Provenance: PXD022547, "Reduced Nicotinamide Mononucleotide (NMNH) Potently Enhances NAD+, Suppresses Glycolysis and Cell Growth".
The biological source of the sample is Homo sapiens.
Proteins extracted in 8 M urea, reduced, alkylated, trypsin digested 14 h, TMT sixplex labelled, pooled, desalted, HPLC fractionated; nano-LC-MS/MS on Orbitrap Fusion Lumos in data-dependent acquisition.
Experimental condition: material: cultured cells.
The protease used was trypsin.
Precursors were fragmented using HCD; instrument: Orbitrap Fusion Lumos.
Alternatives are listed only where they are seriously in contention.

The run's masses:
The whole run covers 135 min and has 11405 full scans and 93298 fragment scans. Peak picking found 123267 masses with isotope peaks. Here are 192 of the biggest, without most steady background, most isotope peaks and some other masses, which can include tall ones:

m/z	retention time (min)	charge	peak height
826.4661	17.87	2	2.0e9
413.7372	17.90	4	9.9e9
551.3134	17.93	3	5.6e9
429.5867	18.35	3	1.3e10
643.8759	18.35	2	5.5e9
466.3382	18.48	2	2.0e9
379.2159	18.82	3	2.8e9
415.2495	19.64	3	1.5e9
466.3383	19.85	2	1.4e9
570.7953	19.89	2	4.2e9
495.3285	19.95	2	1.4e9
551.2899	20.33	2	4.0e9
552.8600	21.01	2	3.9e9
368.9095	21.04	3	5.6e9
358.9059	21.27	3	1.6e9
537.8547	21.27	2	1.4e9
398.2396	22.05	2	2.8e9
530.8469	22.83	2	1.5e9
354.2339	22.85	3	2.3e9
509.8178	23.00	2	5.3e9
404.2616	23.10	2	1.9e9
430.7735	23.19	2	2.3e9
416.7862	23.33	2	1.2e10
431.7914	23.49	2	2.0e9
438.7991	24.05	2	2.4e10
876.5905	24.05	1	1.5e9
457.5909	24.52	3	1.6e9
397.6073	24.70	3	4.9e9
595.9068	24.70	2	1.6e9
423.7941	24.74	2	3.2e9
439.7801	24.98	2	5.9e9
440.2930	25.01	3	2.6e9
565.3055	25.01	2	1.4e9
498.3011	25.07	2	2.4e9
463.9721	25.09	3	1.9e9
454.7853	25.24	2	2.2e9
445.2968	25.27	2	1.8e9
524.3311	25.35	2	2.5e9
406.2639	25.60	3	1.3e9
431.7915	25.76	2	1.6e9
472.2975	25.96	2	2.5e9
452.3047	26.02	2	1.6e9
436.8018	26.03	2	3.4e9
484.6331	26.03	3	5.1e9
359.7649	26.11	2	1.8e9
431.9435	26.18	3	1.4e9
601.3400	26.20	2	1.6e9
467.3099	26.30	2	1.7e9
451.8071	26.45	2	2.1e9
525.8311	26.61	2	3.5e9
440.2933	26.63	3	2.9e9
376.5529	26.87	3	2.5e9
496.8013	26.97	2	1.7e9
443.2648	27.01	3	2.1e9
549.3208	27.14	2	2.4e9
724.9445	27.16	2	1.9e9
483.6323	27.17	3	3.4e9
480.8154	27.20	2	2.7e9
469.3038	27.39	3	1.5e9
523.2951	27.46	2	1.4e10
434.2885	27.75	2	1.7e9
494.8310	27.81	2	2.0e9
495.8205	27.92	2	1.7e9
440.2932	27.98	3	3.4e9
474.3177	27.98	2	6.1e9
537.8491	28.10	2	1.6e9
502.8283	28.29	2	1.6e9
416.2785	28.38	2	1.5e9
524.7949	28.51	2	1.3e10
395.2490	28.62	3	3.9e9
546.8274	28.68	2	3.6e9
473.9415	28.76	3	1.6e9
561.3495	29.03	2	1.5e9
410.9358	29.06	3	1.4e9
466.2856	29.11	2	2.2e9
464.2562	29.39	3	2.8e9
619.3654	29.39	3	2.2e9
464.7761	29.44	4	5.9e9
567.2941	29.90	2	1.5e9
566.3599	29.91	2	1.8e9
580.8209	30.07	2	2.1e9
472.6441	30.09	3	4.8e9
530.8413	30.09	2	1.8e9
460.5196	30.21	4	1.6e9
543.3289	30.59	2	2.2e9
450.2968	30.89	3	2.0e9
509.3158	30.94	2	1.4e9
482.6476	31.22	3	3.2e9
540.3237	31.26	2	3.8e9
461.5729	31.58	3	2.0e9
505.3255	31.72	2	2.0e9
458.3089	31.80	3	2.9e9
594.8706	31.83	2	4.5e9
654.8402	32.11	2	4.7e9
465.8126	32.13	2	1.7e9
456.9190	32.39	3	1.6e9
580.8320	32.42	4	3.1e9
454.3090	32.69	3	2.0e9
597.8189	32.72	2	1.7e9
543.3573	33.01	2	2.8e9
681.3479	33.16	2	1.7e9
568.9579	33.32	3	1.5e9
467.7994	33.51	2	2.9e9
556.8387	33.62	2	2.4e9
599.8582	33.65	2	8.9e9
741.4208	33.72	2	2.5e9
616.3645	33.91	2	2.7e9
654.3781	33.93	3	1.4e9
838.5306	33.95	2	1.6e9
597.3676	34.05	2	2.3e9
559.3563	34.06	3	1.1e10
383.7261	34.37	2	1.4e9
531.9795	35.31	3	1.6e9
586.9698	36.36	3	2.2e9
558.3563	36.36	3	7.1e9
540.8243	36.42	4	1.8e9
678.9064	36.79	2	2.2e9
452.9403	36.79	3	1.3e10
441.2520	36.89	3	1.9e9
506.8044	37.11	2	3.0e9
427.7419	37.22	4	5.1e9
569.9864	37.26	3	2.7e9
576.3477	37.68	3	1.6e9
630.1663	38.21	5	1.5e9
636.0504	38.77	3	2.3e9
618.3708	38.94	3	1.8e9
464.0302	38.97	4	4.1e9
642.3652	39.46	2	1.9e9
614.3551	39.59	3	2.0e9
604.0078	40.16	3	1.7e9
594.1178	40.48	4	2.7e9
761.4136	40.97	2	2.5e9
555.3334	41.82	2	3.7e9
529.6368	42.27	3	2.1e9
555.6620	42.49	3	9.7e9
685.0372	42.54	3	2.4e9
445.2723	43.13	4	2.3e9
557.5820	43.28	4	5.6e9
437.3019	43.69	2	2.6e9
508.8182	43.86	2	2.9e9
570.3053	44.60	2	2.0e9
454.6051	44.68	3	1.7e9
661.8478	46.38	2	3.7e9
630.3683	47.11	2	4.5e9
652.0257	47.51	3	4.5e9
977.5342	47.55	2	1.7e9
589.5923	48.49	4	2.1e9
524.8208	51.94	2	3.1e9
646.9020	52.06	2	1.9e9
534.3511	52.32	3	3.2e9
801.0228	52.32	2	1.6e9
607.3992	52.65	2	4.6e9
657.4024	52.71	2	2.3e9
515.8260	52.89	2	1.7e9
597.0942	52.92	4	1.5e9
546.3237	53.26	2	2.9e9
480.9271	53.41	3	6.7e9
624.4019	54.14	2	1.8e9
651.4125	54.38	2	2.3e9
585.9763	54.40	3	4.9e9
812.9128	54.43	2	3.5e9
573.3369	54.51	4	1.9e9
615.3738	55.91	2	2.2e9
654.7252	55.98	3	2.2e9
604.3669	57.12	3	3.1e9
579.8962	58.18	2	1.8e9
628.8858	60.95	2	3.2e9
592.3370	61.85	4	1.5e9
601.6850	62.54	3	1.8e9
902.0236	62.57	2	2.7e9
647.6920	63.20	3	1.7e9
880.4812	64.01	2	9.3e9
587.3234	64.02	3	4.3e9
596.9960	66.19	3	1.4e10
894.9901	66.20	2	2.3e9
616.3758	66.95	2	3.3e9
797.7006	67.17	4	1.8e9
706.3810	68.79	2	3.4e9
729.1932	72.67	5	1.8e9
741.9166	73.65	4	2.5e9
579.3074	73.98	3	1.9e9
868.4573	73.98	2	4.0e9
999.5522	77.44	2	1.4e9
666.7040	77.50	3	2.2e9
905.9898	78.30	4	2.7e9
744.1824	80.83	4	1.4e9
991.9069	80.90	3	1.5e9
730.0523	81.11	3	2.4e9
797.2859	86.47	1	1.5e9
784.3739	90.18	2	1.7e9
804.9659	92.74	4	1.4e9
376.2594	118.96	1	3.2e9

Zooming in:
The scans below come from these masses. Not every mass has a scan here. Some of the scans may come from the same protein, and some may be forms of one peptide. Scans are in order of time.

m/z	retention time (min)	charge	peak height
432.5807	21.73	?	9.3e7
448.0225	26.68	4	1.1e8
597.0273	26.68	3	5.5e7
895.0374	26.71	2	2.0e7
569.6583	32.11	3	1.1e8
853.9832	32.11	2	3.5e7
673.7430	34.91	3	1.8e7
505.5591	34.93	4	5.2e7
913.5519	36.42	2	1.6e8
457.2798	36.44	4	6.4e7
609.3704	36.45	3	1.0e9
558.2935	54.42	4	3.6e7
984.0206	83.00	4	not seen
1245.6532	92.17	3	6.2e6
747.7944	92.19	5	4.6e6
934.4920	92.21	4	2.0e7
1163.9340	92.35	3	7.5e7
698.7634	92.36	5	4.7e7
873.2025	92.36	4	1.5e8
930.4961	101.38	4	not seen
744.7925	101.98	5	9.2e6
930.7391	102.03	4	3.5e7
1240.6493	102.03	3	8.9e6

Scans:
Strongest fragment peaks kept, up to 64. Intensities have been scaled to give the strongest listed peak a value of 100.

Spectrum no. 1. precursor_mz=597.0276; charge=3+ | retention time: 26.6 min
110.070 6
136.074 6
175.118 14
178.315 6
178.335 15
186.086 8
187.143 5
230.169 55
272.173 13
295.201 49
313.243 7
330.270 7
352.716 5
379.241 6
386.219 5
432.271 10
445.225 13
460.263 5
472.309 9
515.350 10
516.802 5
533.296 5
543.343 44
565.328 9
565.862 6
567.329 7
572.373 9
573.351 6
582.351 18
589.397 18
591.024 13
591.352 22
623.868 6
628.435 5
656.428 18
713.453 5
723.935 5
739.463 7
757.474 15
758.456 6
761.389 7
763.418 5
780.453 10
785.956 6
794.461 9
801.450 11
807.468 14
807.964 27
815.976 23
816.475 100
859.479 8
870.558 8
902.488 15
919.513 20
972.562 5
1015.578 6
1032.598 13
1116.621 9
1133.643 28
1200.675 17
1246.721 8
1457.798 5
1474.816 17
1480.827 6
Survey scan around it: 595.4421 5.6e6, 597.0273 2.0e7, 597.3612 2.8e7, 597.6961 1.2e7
Peaks accounted for: 175.118 y1, 589.397 y3, 295.201 y3^2, 352.716 y4^2, 919.513 y6, 460.263 y6^2, 1032.598 y7, 516.802 y7^2, 1133.643 y8, 567.329 y8^2, 1246.721 y9, 623.868 y9^2, 573.351 y11^3, 186.086 b2, 543.343 b3, 272.173 b3^2, 656.428 b4, 757.474 b5, 379.241 b5^2, 870.558 b6, 1200.675 b9, 572.373 y3-NH3, 902.488 y6-NH3, 1015.578 y7-NH3, 1116.621 y8-NH3, 739.463 b5-H2O, 515.350 a3, 628.435 a4, 591.024 precursor-H2O^3, 591.352 precursor-NH3^3, 472.309 NK[TMT6plex] internal, 230.169 cleaved tag
Top hit: ANK[TMT6plex]ITITNDK[TMT6plex]GR [99%]

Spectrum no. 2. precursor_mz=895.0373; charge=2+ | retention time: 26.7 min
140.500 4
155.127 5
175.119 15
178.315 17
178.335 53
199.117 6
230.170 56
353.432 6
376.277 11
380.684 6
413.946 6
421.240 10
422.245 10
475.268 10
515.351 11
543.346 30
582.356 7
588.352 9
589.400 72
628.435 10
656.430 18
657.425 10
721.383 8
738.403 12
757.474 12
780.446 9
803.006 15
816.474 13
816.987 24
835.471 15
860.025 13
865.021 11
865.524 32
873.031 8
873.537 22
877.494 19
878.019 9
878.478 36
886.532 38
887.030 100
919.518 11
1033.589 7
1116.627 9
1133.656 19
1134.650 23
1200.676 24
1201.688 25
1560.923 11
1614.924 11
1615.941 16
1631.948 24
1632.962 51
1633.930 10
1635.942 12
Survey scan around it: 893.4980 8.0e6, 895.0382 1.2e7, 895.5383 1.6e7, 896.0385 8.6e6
Same neutral mass as scan 1, at another charge and at about the same time. Recurring here: that scan's b3, b4, b5, b9, y1, y3, y6 and y8.
Peaks accounted for: 175.119 y1, 589.400 y3, 919.518 y6, 1133.656 y8, 543.346 b3, 656.430 b4, 757.474 b5, 1200.676 b9, 1116.627 y8-NH3, 515.351 a3, 628.435 a4, 886.532 precursor-NH3^2, 230.170 cleaved tag, 1134.650 y8 M+1, 1201.688 b9 M+1
Top hit: ANK[TMT6plex]ITITNDK[TMT6plex]GR [99%]

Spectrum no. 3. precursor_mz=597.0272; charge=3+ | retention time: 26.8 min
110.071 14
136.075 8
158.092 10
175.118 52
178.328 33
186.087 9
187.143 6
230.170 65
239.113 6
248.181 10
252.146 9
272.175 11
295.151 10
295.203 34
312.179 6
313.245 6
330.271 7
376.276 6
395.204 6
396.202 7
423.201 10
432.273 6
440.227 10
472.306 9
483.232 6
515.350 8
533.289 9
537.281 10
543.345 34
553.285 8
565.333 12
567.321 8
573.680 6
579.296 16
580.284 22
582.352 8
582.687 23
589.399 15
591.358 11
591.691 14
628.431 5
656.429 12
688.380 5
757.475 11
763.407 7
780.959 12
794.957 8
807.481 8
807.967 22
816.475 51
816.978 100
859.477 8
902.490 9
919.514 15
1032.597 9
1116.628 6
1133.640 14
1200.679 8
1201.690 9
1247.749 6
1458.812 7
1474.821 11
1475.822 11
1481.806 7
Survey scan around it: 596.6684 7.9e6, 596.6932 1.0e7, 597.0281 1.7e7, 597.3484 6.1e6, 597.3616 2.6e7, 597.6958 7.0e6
Same neutral mass as scan 2, in a different charge state and at about the same time. Recurring here: that scan's b3, b4, b5, b9, y1, y3, y6 and y8.
Peaks accounted for: 175.118 y1, 589.399 y3, 295.203 y3^2, 919.514 y6, 1032.597 y7, 1133.640 y8, 567.321 y8^2, 186.087 b2, 543.345 b3, 272.175 b3^2, 656.429 b4, 757.475 b5, 1200.679 b9, 902.490 y6-NH3, 1116.628 y8-NH3, 158.092 a2, 515.350 a3, 628.431 a4, 591.358 precursor-NH3^3, 688.380 TNDK[TMT6plex] internal, 230.170 cleaved tag, 591.691 precursor-NH3^3 M+1, 1201.690 b9 M+1
Top hit: ANK[TMT6plex]ITITNDK[TMT6plex]GR [99%]

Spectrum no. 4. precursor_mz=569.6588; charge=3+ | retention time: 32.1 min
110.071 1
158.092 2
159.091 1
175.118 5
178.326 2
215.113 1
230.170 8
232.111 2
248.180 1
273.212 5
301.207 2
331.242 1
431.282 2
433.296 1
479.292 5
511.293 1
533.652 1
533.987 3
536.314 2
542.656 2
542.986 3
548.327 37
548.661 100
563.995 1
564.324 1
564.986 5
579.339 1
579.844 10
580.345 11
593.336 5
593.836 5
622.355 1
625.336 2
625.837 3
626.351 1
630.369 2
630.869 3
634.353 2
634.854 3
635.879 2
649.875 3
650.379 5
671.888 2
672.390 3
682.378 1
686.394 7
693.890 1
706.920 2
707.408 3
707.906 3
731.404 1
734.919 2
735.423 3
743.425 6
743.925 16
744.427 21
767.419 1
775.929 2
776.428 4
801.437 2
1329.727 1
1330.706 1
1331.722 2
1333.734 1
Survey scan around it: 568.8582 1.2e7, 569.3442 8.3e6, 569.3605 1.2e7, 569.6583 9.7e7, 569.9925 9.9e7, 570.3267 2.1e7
Peaks accounted for: 175.118 y1, 686.394 y6, 579.844 y8^2, 630.369 y9^2, 301.207 b1, 511.293 b5^2, 625.336 b7^2, 158.092 y1-NH3, 215.113 y2-NH3, 273.212 a1, 548.327 precursor-CH4SO^3, 230.170 cleaved tag, 580.345 y8^2 M+1, 630.869 y9^2 M+1
Top hit: [TMT6plex]-AM[Oxidation]TK[TMT6plex]DNNLLGR [90%]

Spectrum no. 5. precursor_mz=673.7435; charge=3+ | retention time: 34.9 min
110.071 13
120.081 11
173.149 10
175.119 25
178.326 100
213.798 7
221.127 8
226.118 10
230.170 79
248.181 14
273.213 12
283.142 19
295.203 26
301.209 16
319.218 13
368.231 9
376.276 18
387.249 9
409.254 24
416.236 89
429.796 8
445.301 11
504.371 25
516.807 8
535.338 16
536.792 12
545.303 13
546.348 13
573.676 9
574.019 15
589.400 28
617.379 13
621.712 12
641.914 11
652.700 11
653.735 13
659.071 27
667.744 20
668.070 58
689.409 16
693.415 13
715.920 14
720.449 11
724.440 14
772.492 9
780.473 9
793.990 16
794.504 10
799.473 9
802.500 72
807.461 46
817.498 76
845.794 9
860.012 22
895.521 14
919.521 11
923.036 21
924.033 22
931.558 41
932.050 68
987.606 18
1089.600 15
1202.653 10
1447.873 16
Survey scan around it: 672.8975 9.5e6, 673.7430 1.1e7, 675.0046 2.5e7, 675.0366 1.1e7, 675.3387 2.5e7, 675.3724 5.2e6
Relative to scan 1, the neutral mass is about 230.15 Da heavier. The peaks in common include scan 1's y1, y3, y3^2, y6 and y7^2. Shifted by that mass, divided by the ion's charge: that scan's b2 to 416.236, b3^2 to 387.249.
Peaks accounted for: 175.119 y1, 589.400 y3, 295.203 y3^2, 919.521 y6, 516.807 y7^2, 802.500 y10^2, 535.338 y10^3, 860.012 y11^2, 573.676 y11^3, 301.209 b1, 416.236 b2, 387.249 b3^2, 715.920 b9^2, 793.990 y10-NH3^2, 273.213 a1, 667.744 precursor-H2O^3, 668.070 precursor-NH3^3, 230.170 cleaved tag
Top hit: [TMT6plex]-AN[Deamidated]K[TMT6plex]ITITNDK[TMT6plex]GR [99%]

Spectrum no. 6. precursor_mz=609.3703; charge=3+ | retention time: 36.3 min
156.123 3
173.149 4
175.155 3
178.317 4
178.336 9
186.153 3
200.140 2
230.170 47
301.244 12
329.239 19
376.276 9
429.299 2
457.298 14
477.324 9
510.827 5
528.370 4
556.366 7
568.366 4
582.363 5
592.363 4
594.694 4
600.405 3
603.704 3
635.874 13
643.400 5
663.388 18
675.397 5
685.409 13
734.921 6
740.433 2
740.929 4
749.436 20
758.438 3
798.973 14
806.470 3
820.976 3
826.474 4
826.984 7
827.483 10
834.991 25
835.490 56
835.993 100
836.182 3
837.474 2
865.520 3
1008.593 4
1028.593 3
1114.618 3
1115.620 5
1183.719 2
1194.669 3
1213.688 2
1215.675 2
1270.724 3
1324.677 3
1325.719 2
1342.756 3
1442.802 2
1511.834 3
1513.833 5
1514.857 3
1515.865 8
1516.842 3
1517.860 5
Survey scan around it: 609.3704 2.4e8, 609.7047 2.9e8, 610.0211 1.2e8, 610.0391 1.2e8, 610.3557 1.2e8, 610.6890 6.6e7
Peaks accounted for: 376.276 y1, 477.324 y2, 663.388 y4, 510.827 y5^2, 1183.719 y6, 592.363 y6^2, 635.874 y7^2, 685.409 y8^2, 749.436 y9^2, 329.239 b1, 457.298 b2, 556.366 b3, 643.400 b4, 582.363 b6^2, 675.397 b8^2, 740.433 y9-H2O^2, 740.929 y9-NH3^2, 301.244 a1, 429.299 a2, 528.370 a3, 230.170 cleaved tag
Top hit: [TMT6plex]-VQVSYK[TMT6plex]GETK[TMT6plex] [99%]

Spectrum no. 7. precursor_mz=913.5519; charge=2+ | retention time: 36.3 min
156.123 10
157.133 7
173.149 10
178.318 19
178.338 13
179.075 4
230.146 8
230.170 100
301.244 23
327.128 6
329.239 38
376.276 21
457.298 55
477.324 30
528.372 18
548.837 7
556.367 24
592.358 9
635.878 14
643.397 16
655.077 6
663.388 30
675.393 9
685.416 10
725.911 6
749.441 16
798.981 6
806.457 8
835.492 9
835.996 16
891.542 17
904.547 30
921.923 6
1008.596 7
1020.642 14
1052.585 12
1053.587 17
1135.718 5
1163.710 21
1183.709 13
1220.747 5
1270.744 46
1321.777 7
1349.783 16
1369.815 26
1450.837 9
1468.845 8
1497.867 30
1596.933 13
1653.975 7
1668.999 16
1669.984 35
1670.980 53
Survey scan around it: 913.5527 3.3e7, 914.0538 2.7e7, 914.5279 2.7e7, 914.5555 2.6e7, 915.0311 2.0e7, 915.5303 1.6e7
Same neutral mass as scan 6, at another charge and at about the same time. Shared peaks include scan 6's y1, y2, y4, y6, y6^2, y7^2, y8^2 and y9^2.
Peaks accounted for: 376.276 y1, 477.324 y2, 663.388 y4, 1020.642 y5, 1183.709 y6, 592.358 y6^2, 1270.744 y7, 635.878 y7^2, 1369.815 y8, 685.416 y8^2, 1497.867 y9, 749.441 y9^2, 329.239 b1, 457.298 b2, 556.367 b3, 643.397 b4, 806.457 b5, 1163.710 b6, 1220.747 b7, 1349.783 b8, 675.393 b8^2, 1450.837 b9, 725.911 b9^2, 301.244 a1, 528.372 a3, 1135.718 a6, 904.547 precursor-H2O^2, 230.170 cleaved tag
Top hit: [TMT6plex]-VQVSYK[TMT6plex]GETK[TMT6plex] [99%]

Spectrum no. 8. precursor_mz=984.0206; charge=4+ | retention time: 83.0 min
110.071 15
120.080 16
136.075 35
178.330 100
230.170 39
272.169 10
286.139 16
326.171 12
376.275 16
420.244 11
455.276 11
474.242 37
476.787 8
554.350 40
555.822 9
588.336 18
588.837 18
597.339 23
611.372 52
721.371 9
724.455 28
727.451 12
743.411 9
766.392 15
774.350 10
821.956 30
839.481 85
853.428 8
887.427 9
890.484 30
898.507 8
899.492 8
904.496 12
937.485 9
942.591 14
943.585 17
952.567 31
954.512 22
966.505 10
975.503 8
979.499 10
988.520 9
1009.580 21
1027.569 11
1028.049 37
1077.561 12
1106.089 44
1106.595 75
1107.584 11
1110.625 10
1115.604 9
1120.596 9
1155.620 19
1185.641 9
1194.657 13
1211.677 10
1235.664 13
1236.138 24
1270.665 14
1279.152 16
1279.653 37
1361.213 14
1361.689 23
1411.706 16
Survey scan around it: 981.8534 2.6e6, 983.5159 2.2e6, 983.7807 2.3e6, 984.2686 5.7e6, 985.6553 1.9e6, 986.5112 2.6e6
Peaks accounted for: 474.242 y4, 774.350 y7, 887.427 y8, 821.956 y13^2, 890.484 y14^2, 954.512 y15^2, 1028.049 y16^2, 1106.089 y18^2, 1155.620 y19^2, 1235.664 y20^2, 1279.152 y21^2, 1107.584 y28^3, 1115.604 b28^3, 1270.665 y21-NH3^2, 286.139 GID internal, 110.071 H immonium, 120.080 F immonium, 136.075 Y immonium, 230.170 cleaved tag, 1106.595 y18^2 M+1, 1279.653 y21^2 M+1
Top hit: [TMT6plex]-AAAIGIDLGTTYSC[Carbamidomethyl]VGVFQHGK[TMT6plex]VEIIANDQGNR [90%]

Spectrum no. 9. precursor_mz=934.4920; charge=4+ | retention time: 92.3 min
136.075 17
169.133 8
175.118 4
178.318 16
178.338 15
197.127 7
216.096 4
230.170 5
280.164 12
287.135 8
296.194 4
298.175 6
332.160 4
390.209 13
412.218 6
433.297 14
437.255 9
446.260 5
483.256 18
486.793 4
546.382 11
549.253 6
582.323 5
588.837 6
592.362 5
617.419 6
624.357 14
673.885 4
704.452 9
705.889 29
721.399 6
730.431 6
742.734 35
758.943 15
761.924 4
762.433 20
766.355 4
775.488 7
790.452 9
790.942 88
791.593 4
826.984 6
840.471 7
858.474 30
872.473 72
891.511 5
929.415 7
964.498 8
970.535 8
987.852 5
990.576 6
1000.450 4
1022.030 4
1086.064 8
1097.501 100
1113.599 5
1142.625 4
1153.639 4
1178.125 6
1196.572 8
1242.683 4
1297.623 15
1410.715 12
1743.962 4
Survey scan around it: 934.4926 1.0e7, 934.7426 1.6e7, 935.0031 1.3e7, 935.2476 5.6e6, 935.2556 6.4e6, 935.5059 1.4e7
Peaks accounted for: 175.118 y1, 390.209 y3, 766.355 y6, 929.415 y7, 1000.450 y8, 1097.501 y9, 549.253 y9^2, 1196.572 y10, 1297.623 y11, 1410.715 y12, 588.837 b6^2, 624.357 b7^2, 705.889 b8^2, 762.433 b9^2, 790.942 b10^2, 872.473 b11^2, 970.535 b13^2, 1113.599 b16^2, 169.133 PV-CO internal, 197.127 PV internal, 216.096 TN internal, 280.164 PVT-H2O internal, 287.135 TNA internal, 298.175 PVT internal, 332.160 PAY internal, 412.218 PVTN internal, 483.256 PVTNA internal, 582.323 PVTNAV internal, 136.075 Y immonium, 230.170 cleaved tag
Top hit: [TMT6plex]-M[Oxidation]K[TMT6plex]EIAEAYLGYPVTNAVITVPAYFNDSQR [99%]

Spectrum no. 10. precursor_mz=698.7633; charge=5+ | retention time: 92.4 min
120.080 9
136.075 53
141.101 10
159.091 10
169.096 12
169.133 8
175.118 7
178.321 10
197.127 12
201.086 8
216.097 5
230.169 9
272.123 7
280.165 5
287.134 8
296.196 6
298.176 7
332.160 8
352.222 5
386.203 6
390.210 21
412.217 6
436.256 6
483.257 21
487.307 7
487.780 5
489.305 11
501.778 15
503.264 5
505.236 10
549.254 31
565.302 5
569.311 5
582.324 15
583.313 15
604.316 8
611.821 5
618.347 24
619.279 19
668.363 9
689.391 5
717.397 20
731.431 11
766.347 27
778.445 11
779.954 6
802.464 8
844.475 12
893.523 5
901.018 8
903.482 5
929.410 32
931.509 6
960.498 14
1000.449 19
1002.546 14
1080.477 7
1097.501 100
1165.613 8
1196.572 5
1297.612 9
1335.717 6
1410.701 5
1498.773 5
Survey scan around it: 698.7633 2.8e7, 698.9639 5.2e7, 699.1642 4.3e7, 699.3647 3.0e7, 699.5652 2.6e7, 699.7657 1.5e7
Against scan 9, the neutral mass is about 245.16 Da lighter. Recurring here: that scan's y6, y7, y8, y9, y9^2, y10, y11 and y12. Shifted by that mass, divided by the ion's charge: that scan's b7^2 to 501.778, b8^2 to 583.313, b10^2 to 668.363.
Peaks accounted for: 175.118 y1, 390.210 y3, 505.236 y4, 619.279 y5, 766.347 y6, 929.410 y7, 1000.449 y8, 1097.501 y9, 549.254 y9^2, 1196.572 y10, 1297.612 y11, 1410.701 y12, 489.305 b2, 618.347 b3, 731.431 b4, 802.464 b5, 931.509 b6, 1002.546 b7, 501.778 b7^2, 1165.613 b8, 583.313 b8^2, 1335.717 b10, 668.363 b10^2, 1498.773 b11, 1080.477 y9-NH3, 141.101 PA-CO internal, 169.096 PA internal, 169.133 PV-CO internal, 197.127 PV internal, 201.086 AE internal, 216.097 TN internal, 272.123 AEA internal, 280.165 PVT-H2O internal, 287.134 TNA internal, 298.176 PVT internal, 332.160 PAY internal, 386.203 VTNA internal, 412.217 PVTN internal, 483.257 PVTNA internal, 487.307 K[TMT6plex]E internal, 582.324 PVTNAV internal, 120.080 F immonium, 136.075 Y immonium, 230.169 cleaved tag
Top hit: MK[TMT6plex]EIAEAYLGYPVTNAVITVPAYFNDSQR [99%]

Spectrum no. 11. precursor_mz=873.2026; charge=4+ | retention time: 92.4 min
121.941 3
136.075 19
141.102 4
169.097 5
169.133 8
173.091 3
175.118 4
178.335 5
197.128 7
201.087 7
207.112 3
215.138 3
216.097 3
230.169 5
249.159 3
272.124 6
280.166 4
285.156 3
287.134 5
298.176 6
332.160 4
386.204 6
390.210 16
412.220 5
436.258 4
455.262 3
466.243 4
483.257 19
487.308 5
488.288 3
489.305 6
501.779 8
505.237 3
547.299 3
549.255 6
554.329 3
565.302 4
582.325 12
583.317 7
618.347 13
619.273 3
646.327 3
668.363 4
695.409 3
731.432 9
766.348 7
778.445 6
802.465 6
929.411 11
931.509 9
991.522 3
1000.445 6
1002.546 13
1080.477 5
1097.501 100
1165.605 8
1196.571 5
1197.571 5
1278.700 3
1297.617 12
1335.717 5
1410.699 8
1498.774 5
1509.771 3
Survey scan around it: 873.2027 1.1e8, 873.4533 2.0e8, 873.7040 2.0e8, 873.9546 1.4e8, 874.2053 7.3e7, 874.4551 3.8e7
Same neutral mass as scan 10, in a different charge state and at about the same time. Recurring here: that scan's y6, y7, y8, y9, y9^2, y10, y11 and y12.
Peaks accounted for: 175.118 y1, 390.210 y3, 505.237 y4, 619.273 y5, 766.348 y6, 929.411 y7, 1000.445 y8, 1097.501 y9, 549.255 y9^2, 1196.571 y10, 1297.617 y11, 1410.699 y12, 1509.771 y13, 489.305 b2, 618.347 b3, 731.432 b4, 802.465 b5, 931.509 b6, 1002.546 b7, 501.779 b7^2, 1165.605 b8, 583.317 b8^2, 1278.700 b9, 1335.717 b10, 668.363 b10^2, 1498.774 b11, 1080.477 y9-NH3, 141.102 PA-CO internal, 169.097 PA internal, 169.133 PV-CO internal, 173.091 AE-CO internal, 197.128 PV internal, 201.087 AE internal, 215.138 IT internal, 216.097 TN internal, 272.124 AEA internal, 280.166 PVT-H2O internal, 285.156 NAV internal, 287.134 TNA internal, 298.176 PVT internal, 332.160 PAY internal, 386.204 VTNA internal, 412.220 PVTN internal, 483.257 PVTNA internal, 487.308 K[TMT6plex]E internal, 582.325 PVTNAV internal, 136.075 Y immonium, 230.169 cleaved tag, 1197.571 y10 M+1
Top hit: MK[TMT6plex]EIAEAYLGYPVTNAVITVPAYFNDSQR [99%]

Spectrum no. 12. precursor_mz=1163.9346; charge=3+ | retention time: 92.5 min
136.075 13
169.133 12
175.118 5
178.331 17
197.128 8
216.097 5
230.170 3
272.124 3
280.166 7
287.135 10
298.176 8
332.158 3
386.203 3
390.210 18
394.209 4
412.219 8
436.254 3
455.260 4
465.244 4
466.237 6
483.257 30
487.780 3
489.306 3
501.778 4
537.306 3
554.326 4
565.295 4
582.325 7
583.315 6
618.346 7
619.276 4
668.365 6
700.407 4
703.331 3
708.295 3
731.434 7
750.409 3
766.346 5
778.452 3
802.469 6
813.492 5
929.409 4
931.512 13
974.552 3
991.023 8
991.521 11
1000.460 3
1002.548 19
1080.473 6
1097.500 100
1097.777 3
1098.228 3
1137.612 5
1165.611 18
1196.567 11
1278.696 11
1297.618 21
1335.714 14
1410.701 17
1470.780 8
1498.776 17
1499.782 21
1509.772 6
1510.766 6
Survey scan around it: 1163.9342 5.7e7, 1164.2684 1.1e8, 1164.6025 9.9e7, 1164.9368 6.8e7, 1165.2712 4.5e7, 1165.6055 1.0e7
The same neutral mass as scan 11, in a different charge state and at about the same time. Recurring here: that scan's y6, y7, y8, y9, y10, y11, y12 and y13.
Peaks accounted for: 175.118 y1, 390.210 y3, 619.276 y5, 766.346 y6, 929.409 y7, 1000.460 y8, 1097.500 y9, 1196.567 y10, 1297.618 y11, 1410.701 y12, 1509.772 y13, 489.306 b2, 618.346 b3, 731.434 b4, 802.469 b5, 931.512 b6, 1002.548 b7, 501.778 b7^2, 1165.611 b8, 583.315 b8^2, 1278.696 b9, 1335.714 b10, 668.365 b10^2, 1498.776 b11, 991.023 b16^2, 1080.473 y9-NH3, 974.552 a7, 1137.612 a8, 1470.780 a11, 169.133 PV-CO internal, 197.128 PV internal, 216.097 TN internal, 272.124 AEA internal, 280.166 PVT-H2O internal, 287.135 TNA internal, 298.176 PVT internal, 332.158 PAY internal, 386.203 VTNA internal, 412.219 PVTN internal, 483.257 PVTNA internal, 582.325 PVTNAV internal, 708.295 PAYFND internal, 136.075 Y immonium, 230.170 cleaved tag, 991.521 b16^2 M+1, 1499.782 b11 M+1, 1510.766 y13 M+1
Top hit: MK[TMT6plex]EIAEAYLGYPVTNAVITVPAYFNDSQR [98%]

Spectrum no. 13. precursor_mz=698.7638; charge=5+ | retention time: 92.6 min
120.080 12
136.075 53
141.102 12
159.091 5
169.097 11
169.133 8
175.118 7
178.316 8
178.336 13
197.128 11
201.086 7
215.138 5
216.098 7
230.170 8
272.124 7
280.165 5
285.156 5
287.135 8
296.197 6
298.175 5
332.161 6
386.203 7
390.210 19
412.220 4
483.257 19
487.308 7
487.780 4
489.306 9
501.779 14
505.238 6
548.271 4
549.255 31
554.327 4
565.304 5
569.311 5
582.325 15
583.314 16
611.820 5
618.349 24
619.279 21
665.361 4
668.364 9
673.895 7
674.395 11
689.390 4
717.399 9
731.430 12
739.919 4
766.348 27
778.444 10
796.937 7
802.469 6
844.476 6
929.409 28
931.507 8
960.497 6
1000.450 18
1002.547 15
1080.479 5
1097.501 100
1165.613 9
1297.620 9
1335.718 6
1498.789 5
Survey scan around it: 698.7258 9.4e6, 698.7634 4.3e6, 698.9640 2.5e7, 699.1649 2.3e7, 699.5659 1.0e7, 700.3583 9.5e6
The same neutral mass as scan 12, at another charge and at about the same time. Recurring here: that scan's y1, y3, y5, y6, y7, y8, y9 and y11.
Peaks accounted for: 175.118 y1, 390.210 y3, 505.238 y4, 619.279 y5, 766.348 y6, 929.409 y7, 1000.450 y8, 1097.501 y9, 549.255 y9^2, 1297.620 y11, 489.306 b2, 618.349 b3, 731.430 b4, 802.469 b5, 931.507 b6, 1002.547 b7, 501.779 b7^2, 1165.613 b8, 583.314 b8^2, 1335.718 b10, 668.364 b10^2, 1498.789 b11, 1080.479 y9-NH3, 141.102 PA-CO internal, 169.097 PA internal, 169.133 PV-CO internal, 197.128 PV internal, 201.086 AE internal, 215.138 IT internal, 216.098 TN internal, 272.124 AEA internal, 280.165 PVT-H2O internal, 285.156 NAV internal, 287.135 TNA internal, 298.175 PVT internal, 332.161 PAY internal, 386.203 VTNA internal, 412.220 PVTN internal, 483.257 PVTNA internal, 487.308 K[TMT6plex]E internal, 582.325 PVTNAV internal, 120.080 F immonium, 136.075 Y immonium, 230.170 cleaved tag
Top hit: MK[TMT6plex]EIAEAYLGYPVTNAVITVPAYFNDSQR [99%]

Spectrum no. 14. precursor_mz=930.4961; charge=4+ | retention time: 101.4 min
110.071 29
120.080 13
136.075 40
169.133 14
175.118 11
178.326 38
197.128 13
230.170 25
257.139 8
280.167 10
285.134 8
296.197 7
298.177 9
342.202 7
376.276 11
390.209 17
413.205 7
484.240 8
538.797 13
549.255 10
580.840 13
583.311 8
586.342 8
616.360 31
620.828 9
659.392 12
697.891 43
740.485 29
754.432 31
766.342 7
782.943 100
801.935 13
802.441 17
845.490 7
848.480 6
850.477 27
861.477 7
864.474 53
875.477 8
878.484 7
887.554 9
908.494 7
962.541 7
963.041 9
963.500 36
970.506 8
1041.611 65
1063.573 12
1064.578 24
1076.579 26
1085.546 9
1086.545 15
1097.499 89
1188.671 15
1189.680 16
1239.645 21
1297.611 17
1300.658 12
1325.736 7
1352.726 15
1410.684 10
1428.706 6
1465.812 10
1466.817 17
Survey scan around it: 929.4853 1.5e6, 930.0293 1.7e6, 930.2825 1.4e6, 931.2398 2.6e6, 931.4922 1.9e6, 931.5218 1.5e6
Against scan 13, this peptide measures about 229.17 Da heavier. Recurring here: scan 13's y1, y3, y6, y9, y9^2 and y11. Moved by the same mass, divided by the ion's charge: scan 13's b7^2 to 616.360, b8^2 to 697.891, b10^2 to 782.943.
Peaks accounted for: 175.118 y1, 390.209 y3, 766.342 y6, 1097.499 y9, 549.255 y9^2, 1297.611 y11, 580.840 b6^2, 616.360 b7^2, 697.891 b8^2, 754.432 b9^2, 782.943 b10^2, 864.474 b11^2, 962.541 b13^2, 169.133 PV-CO internal, 197.128 PV internal, 280.167 PVT-H2O internal, 298.177 PVT internal, 120.080 F immonium, 136.075 Y immonium, 230.170 cleaved tag, 963.041 b13^2 M+1
Top hit: [TMT6plex]-MK[TMT6plex]EIAEAYLGYPVTNAVITVPAYFNDSQR [90%]

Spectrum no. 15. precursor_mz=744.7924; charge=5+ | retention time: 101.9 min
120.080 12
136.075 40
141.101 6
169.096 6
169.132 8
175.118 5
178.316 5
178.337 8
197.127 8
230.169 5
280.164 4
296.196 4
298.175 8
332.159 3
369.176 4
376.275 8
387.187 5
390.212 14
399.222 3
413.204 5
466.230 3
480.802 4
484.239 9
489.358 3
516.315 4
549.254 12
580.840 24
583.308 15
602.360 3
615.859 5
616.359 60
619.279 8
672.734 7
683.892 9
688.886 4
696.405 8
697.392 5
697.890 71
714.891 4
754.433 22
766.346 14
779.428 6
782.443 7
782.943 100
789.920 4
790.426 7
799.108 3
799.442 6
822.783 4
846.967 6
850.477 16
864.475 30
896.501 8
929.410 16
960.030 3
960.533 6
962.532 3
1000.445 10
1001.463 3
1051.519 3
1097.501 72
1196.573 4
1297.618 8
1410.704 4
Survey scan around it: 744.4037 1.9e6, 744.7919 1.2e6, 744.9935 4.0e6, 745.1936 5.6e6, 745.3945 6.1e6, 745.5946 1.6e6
Against scan 14, the neutral mass is about 0.97 Da heavier. Shared peaks include scan 14's b11^2, b13^2, y1, y3, y6, y9, y9^2 and y11.
Peaks accounted for: 175.118 y1, 390.212 y3, 619.279 y5, 766.346 y6, 929.410 y7, 1000.445 y8, 1097.501 y9, 549.254 y9^2, 1196.573 y10, 1297.618 y11, 1410.704 y12, 480.802 b4^2, 516.315 b5^2, 580.840 b6^2, 616.359 b7^2, 697.890 b8^2, 754.433 b9^2, 782.943 b10^2, 864.475 b11^2, 962.532 b13^2, 688.886 b8-H2O^2, 141.101 PA-CO internal, 169.096 PA internal, 169.132 PV-CO internal, 197.127 PV internal, 280.164 PVT-H2O internal, 298.175 PVT internal, 332.159 PAY internal, 387.187 VTN[Deamidated]A internal, 399.222 N[Deamidated]AVI internal, 413.204 PVTN[Deamidated] internal, 484.239 PVTN[Deamidated]A internal, 583.308 PVTN[Deamidated]AV internal, 120.080 F immonium, 136.075 Y immonium, 230.169 cleaved tag
Top hit: [TMT6plex]-MK[TMT6plex]EIAEAYLGYPVTN[Deamidated]AVITVPAYFNDSQR [90%]

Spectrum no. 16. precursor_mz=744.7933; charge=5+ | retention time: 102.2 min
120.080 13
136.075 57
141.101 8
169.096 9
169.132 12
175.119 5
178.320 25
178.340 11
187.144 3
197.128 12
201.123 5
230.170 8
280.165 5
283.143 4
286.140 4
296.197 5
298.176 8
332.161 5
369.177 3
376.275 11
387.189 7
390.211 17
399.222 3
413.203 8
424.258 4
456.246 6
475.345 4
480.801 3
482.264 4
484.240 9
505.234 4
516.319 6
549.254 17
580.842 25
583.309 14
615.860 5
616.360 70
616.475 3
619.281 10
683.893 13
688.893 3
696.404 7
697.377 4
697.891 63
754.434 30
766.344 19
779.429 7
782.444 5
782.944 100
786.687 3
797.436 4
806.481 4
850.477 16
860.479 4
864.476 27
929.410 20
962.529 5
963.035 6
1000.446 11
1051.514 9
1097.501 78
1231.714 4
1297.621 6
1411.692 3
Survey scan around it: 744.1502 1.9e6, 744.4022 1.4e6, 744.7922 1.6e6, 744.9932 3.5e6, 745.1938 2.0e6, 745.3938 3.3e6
The same precursor as scan 15 and at about the same time. Recurring here: that scan's y3, y5, y6, y7, y8, y9, y9^2 and y11.
Peaks accounted for: 175.119 y1, 390.211 y3, 505.234 y4, 619.281 y5, 766.344 y6, 929.410 y7, 1000.446 y8, 1097.501 y9, 549.254 y9^2, 1297.621 y11, 424.258 b3^2, 480.801 b4^2, 516.319 b5^2, 580.842 b6^2, 1231.714 b7, 616.360 b7^2, 697.891 b8^2, 754.434 b9^2, 782.944 b10^2, 864.476 b11^2, 962.529 b13^2, 141.101 PA-CO internal, 169.096 PA internal, 169.132 PV-CO internal, 197.128 PV internal, 201.123 VT internal, 280.165 PVT-H2O internal, 286.140 N[Deamidated]AV internal, 298.176 PVT internal, 332.161 PAY internal, 387.189 VTN[Deamidated]A internal, 399.222 N[Deamidated]AVI internal, 413.203 PVTN[Deamidated] internal, 484.240 PVTN[Deamidated]A internal, 583.309 PVTN[Deamidated]AV internal, 120.080 F immonium, 136.075 Y immonium, 230.170 cleaved tag, 963.035 b13^2 M+1
Top hit: [TMT6plex]-MK[TMT6plex]EIAEAYLGYPVTN[Deamidated]AVITVPAYFNDSQR [85%]

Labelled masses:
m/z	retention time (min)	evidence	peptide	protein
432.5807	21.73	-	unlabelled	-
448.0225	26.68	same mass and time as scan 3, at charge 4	ANK[TMT6plex]ITITNDK[TMT6plex]GR	HSPA1A (or a close relative)
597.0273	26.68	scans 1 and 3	ANK[TMT6plex]ITITNDK[TMT6plex]GR	HSPA1A (or a close relative)
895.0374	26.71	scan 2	ANK[TMT6plex]ITITNDK[TMT6plex]GR	HSPA1A (or a close relative)
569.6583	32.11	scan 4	[TMT6plex]-AM[Oxidation]TK[TMT6plex]DNNLLGR	HSPA1A (or a close relative)
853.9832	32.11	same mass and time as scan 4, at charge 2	[TMT6plex]-AM[Oxidation]TK[TMT6plex]DNNLLGR	HSPA1A (or a close relative)
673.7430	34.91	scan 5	[TMT6plex]-AN[Deamidated]K[TMT6plex]ITITNDK[TMT6plex]GR	HSPA1A (or a close relative)
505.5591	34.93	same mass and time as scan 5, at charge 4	[TMT6plex]-AN[Deamidated]K[TMT6plex]ITITNDK[TMT6plex]GR	HSPA1A (or a close relative)
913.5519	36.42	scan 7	[TMT6plex]-VQVSYK[TMT6plex]GETK[TMT6plex]	HSPA1A
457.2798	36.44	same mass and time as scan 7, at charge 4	[TMT6plex]-VQVSYK[TMT6plex]GETK[TMT6plex]	HSPA1A
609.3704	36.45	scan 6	[TMT6plex]-VQVSYK[TMT6plex]GETK[TMT6plex]	HSPA1A
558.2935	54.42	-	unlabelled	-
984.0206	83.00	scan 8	[TMT6plex]-AAAIGIDLGTTYSC[Carbamidomethyl]VGVFQHGK[TMT6plex]VEIIANDQGNR	HSPA1A
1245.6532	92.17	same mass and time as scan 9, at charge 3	[TMT6plex]-M[Oxidation]K[TMT6plex]EIAEAYLGYPVTNAVITVPAYFNDSQR	HSPA1A
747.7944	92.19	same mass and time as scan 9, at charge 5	[TMT6plex]-M[Oxidation]K[TMT6plex]EIAEAYLGYPVTNAVITVPAYFNDSQR	HSPA1A
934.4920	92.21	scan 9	[TMT6plex]-M[Oxidation]K[TMT6plex]EIAEAYLGYPVTNAVITVPAYFNDSQR	HSPA1A
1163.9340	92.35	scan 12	MK[TMT6plex]EIAEAYLGYPVTNAVITVPAYFNDSQR	HSPA1A
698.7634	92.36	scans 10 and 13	MK[TMT6plex]EIAEAYLGYPVTNAVITVPAYFNDSQR	HSPA1A
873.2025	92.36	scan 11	MK[TMT6plex]EIAEAYLGYPVTNAVITVPAYFNDSQR	HSPA1A
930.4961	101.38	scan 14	[TMT6plex]-MK[TMT6plex]EIAEAYLGYPVTNAVITVPAYFNDSQR	HSPA1A
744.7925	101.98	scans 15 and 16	[TMT6plex]-MK[TMT6plex]EIAEAYLGYPVTN[Deamidated]AVITVPAYFNDSQR	HSPA1A
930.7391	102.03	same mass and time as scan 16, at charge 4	[TMT6plex]-MK[TMT6plex]EIAEAYLGYPVTN[Deamidated]AVITVPAYFNDSQR	HSPA1A
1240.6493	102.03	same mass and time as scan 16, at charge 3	[TMT6plex]-MK[TMT6plex]EIAEAYLGYPVTN[Deamidated]AVITVPAYFNDSQR	HSPA1A

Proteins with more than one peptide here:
- Scans 1, 2, 3, 4, 5, 6, 7, 8, 9, 10, 11, 12, 13, 14, 15 and 16: 5 peptides of Heat shock 70 kDa protein 1A (HSPA1A, P0DMV8). These scans cover residues 4-36, 103-112, 127-155, 448-458 and 498-509 of its 641 residues. 2 of the peptides could also come from a close relative.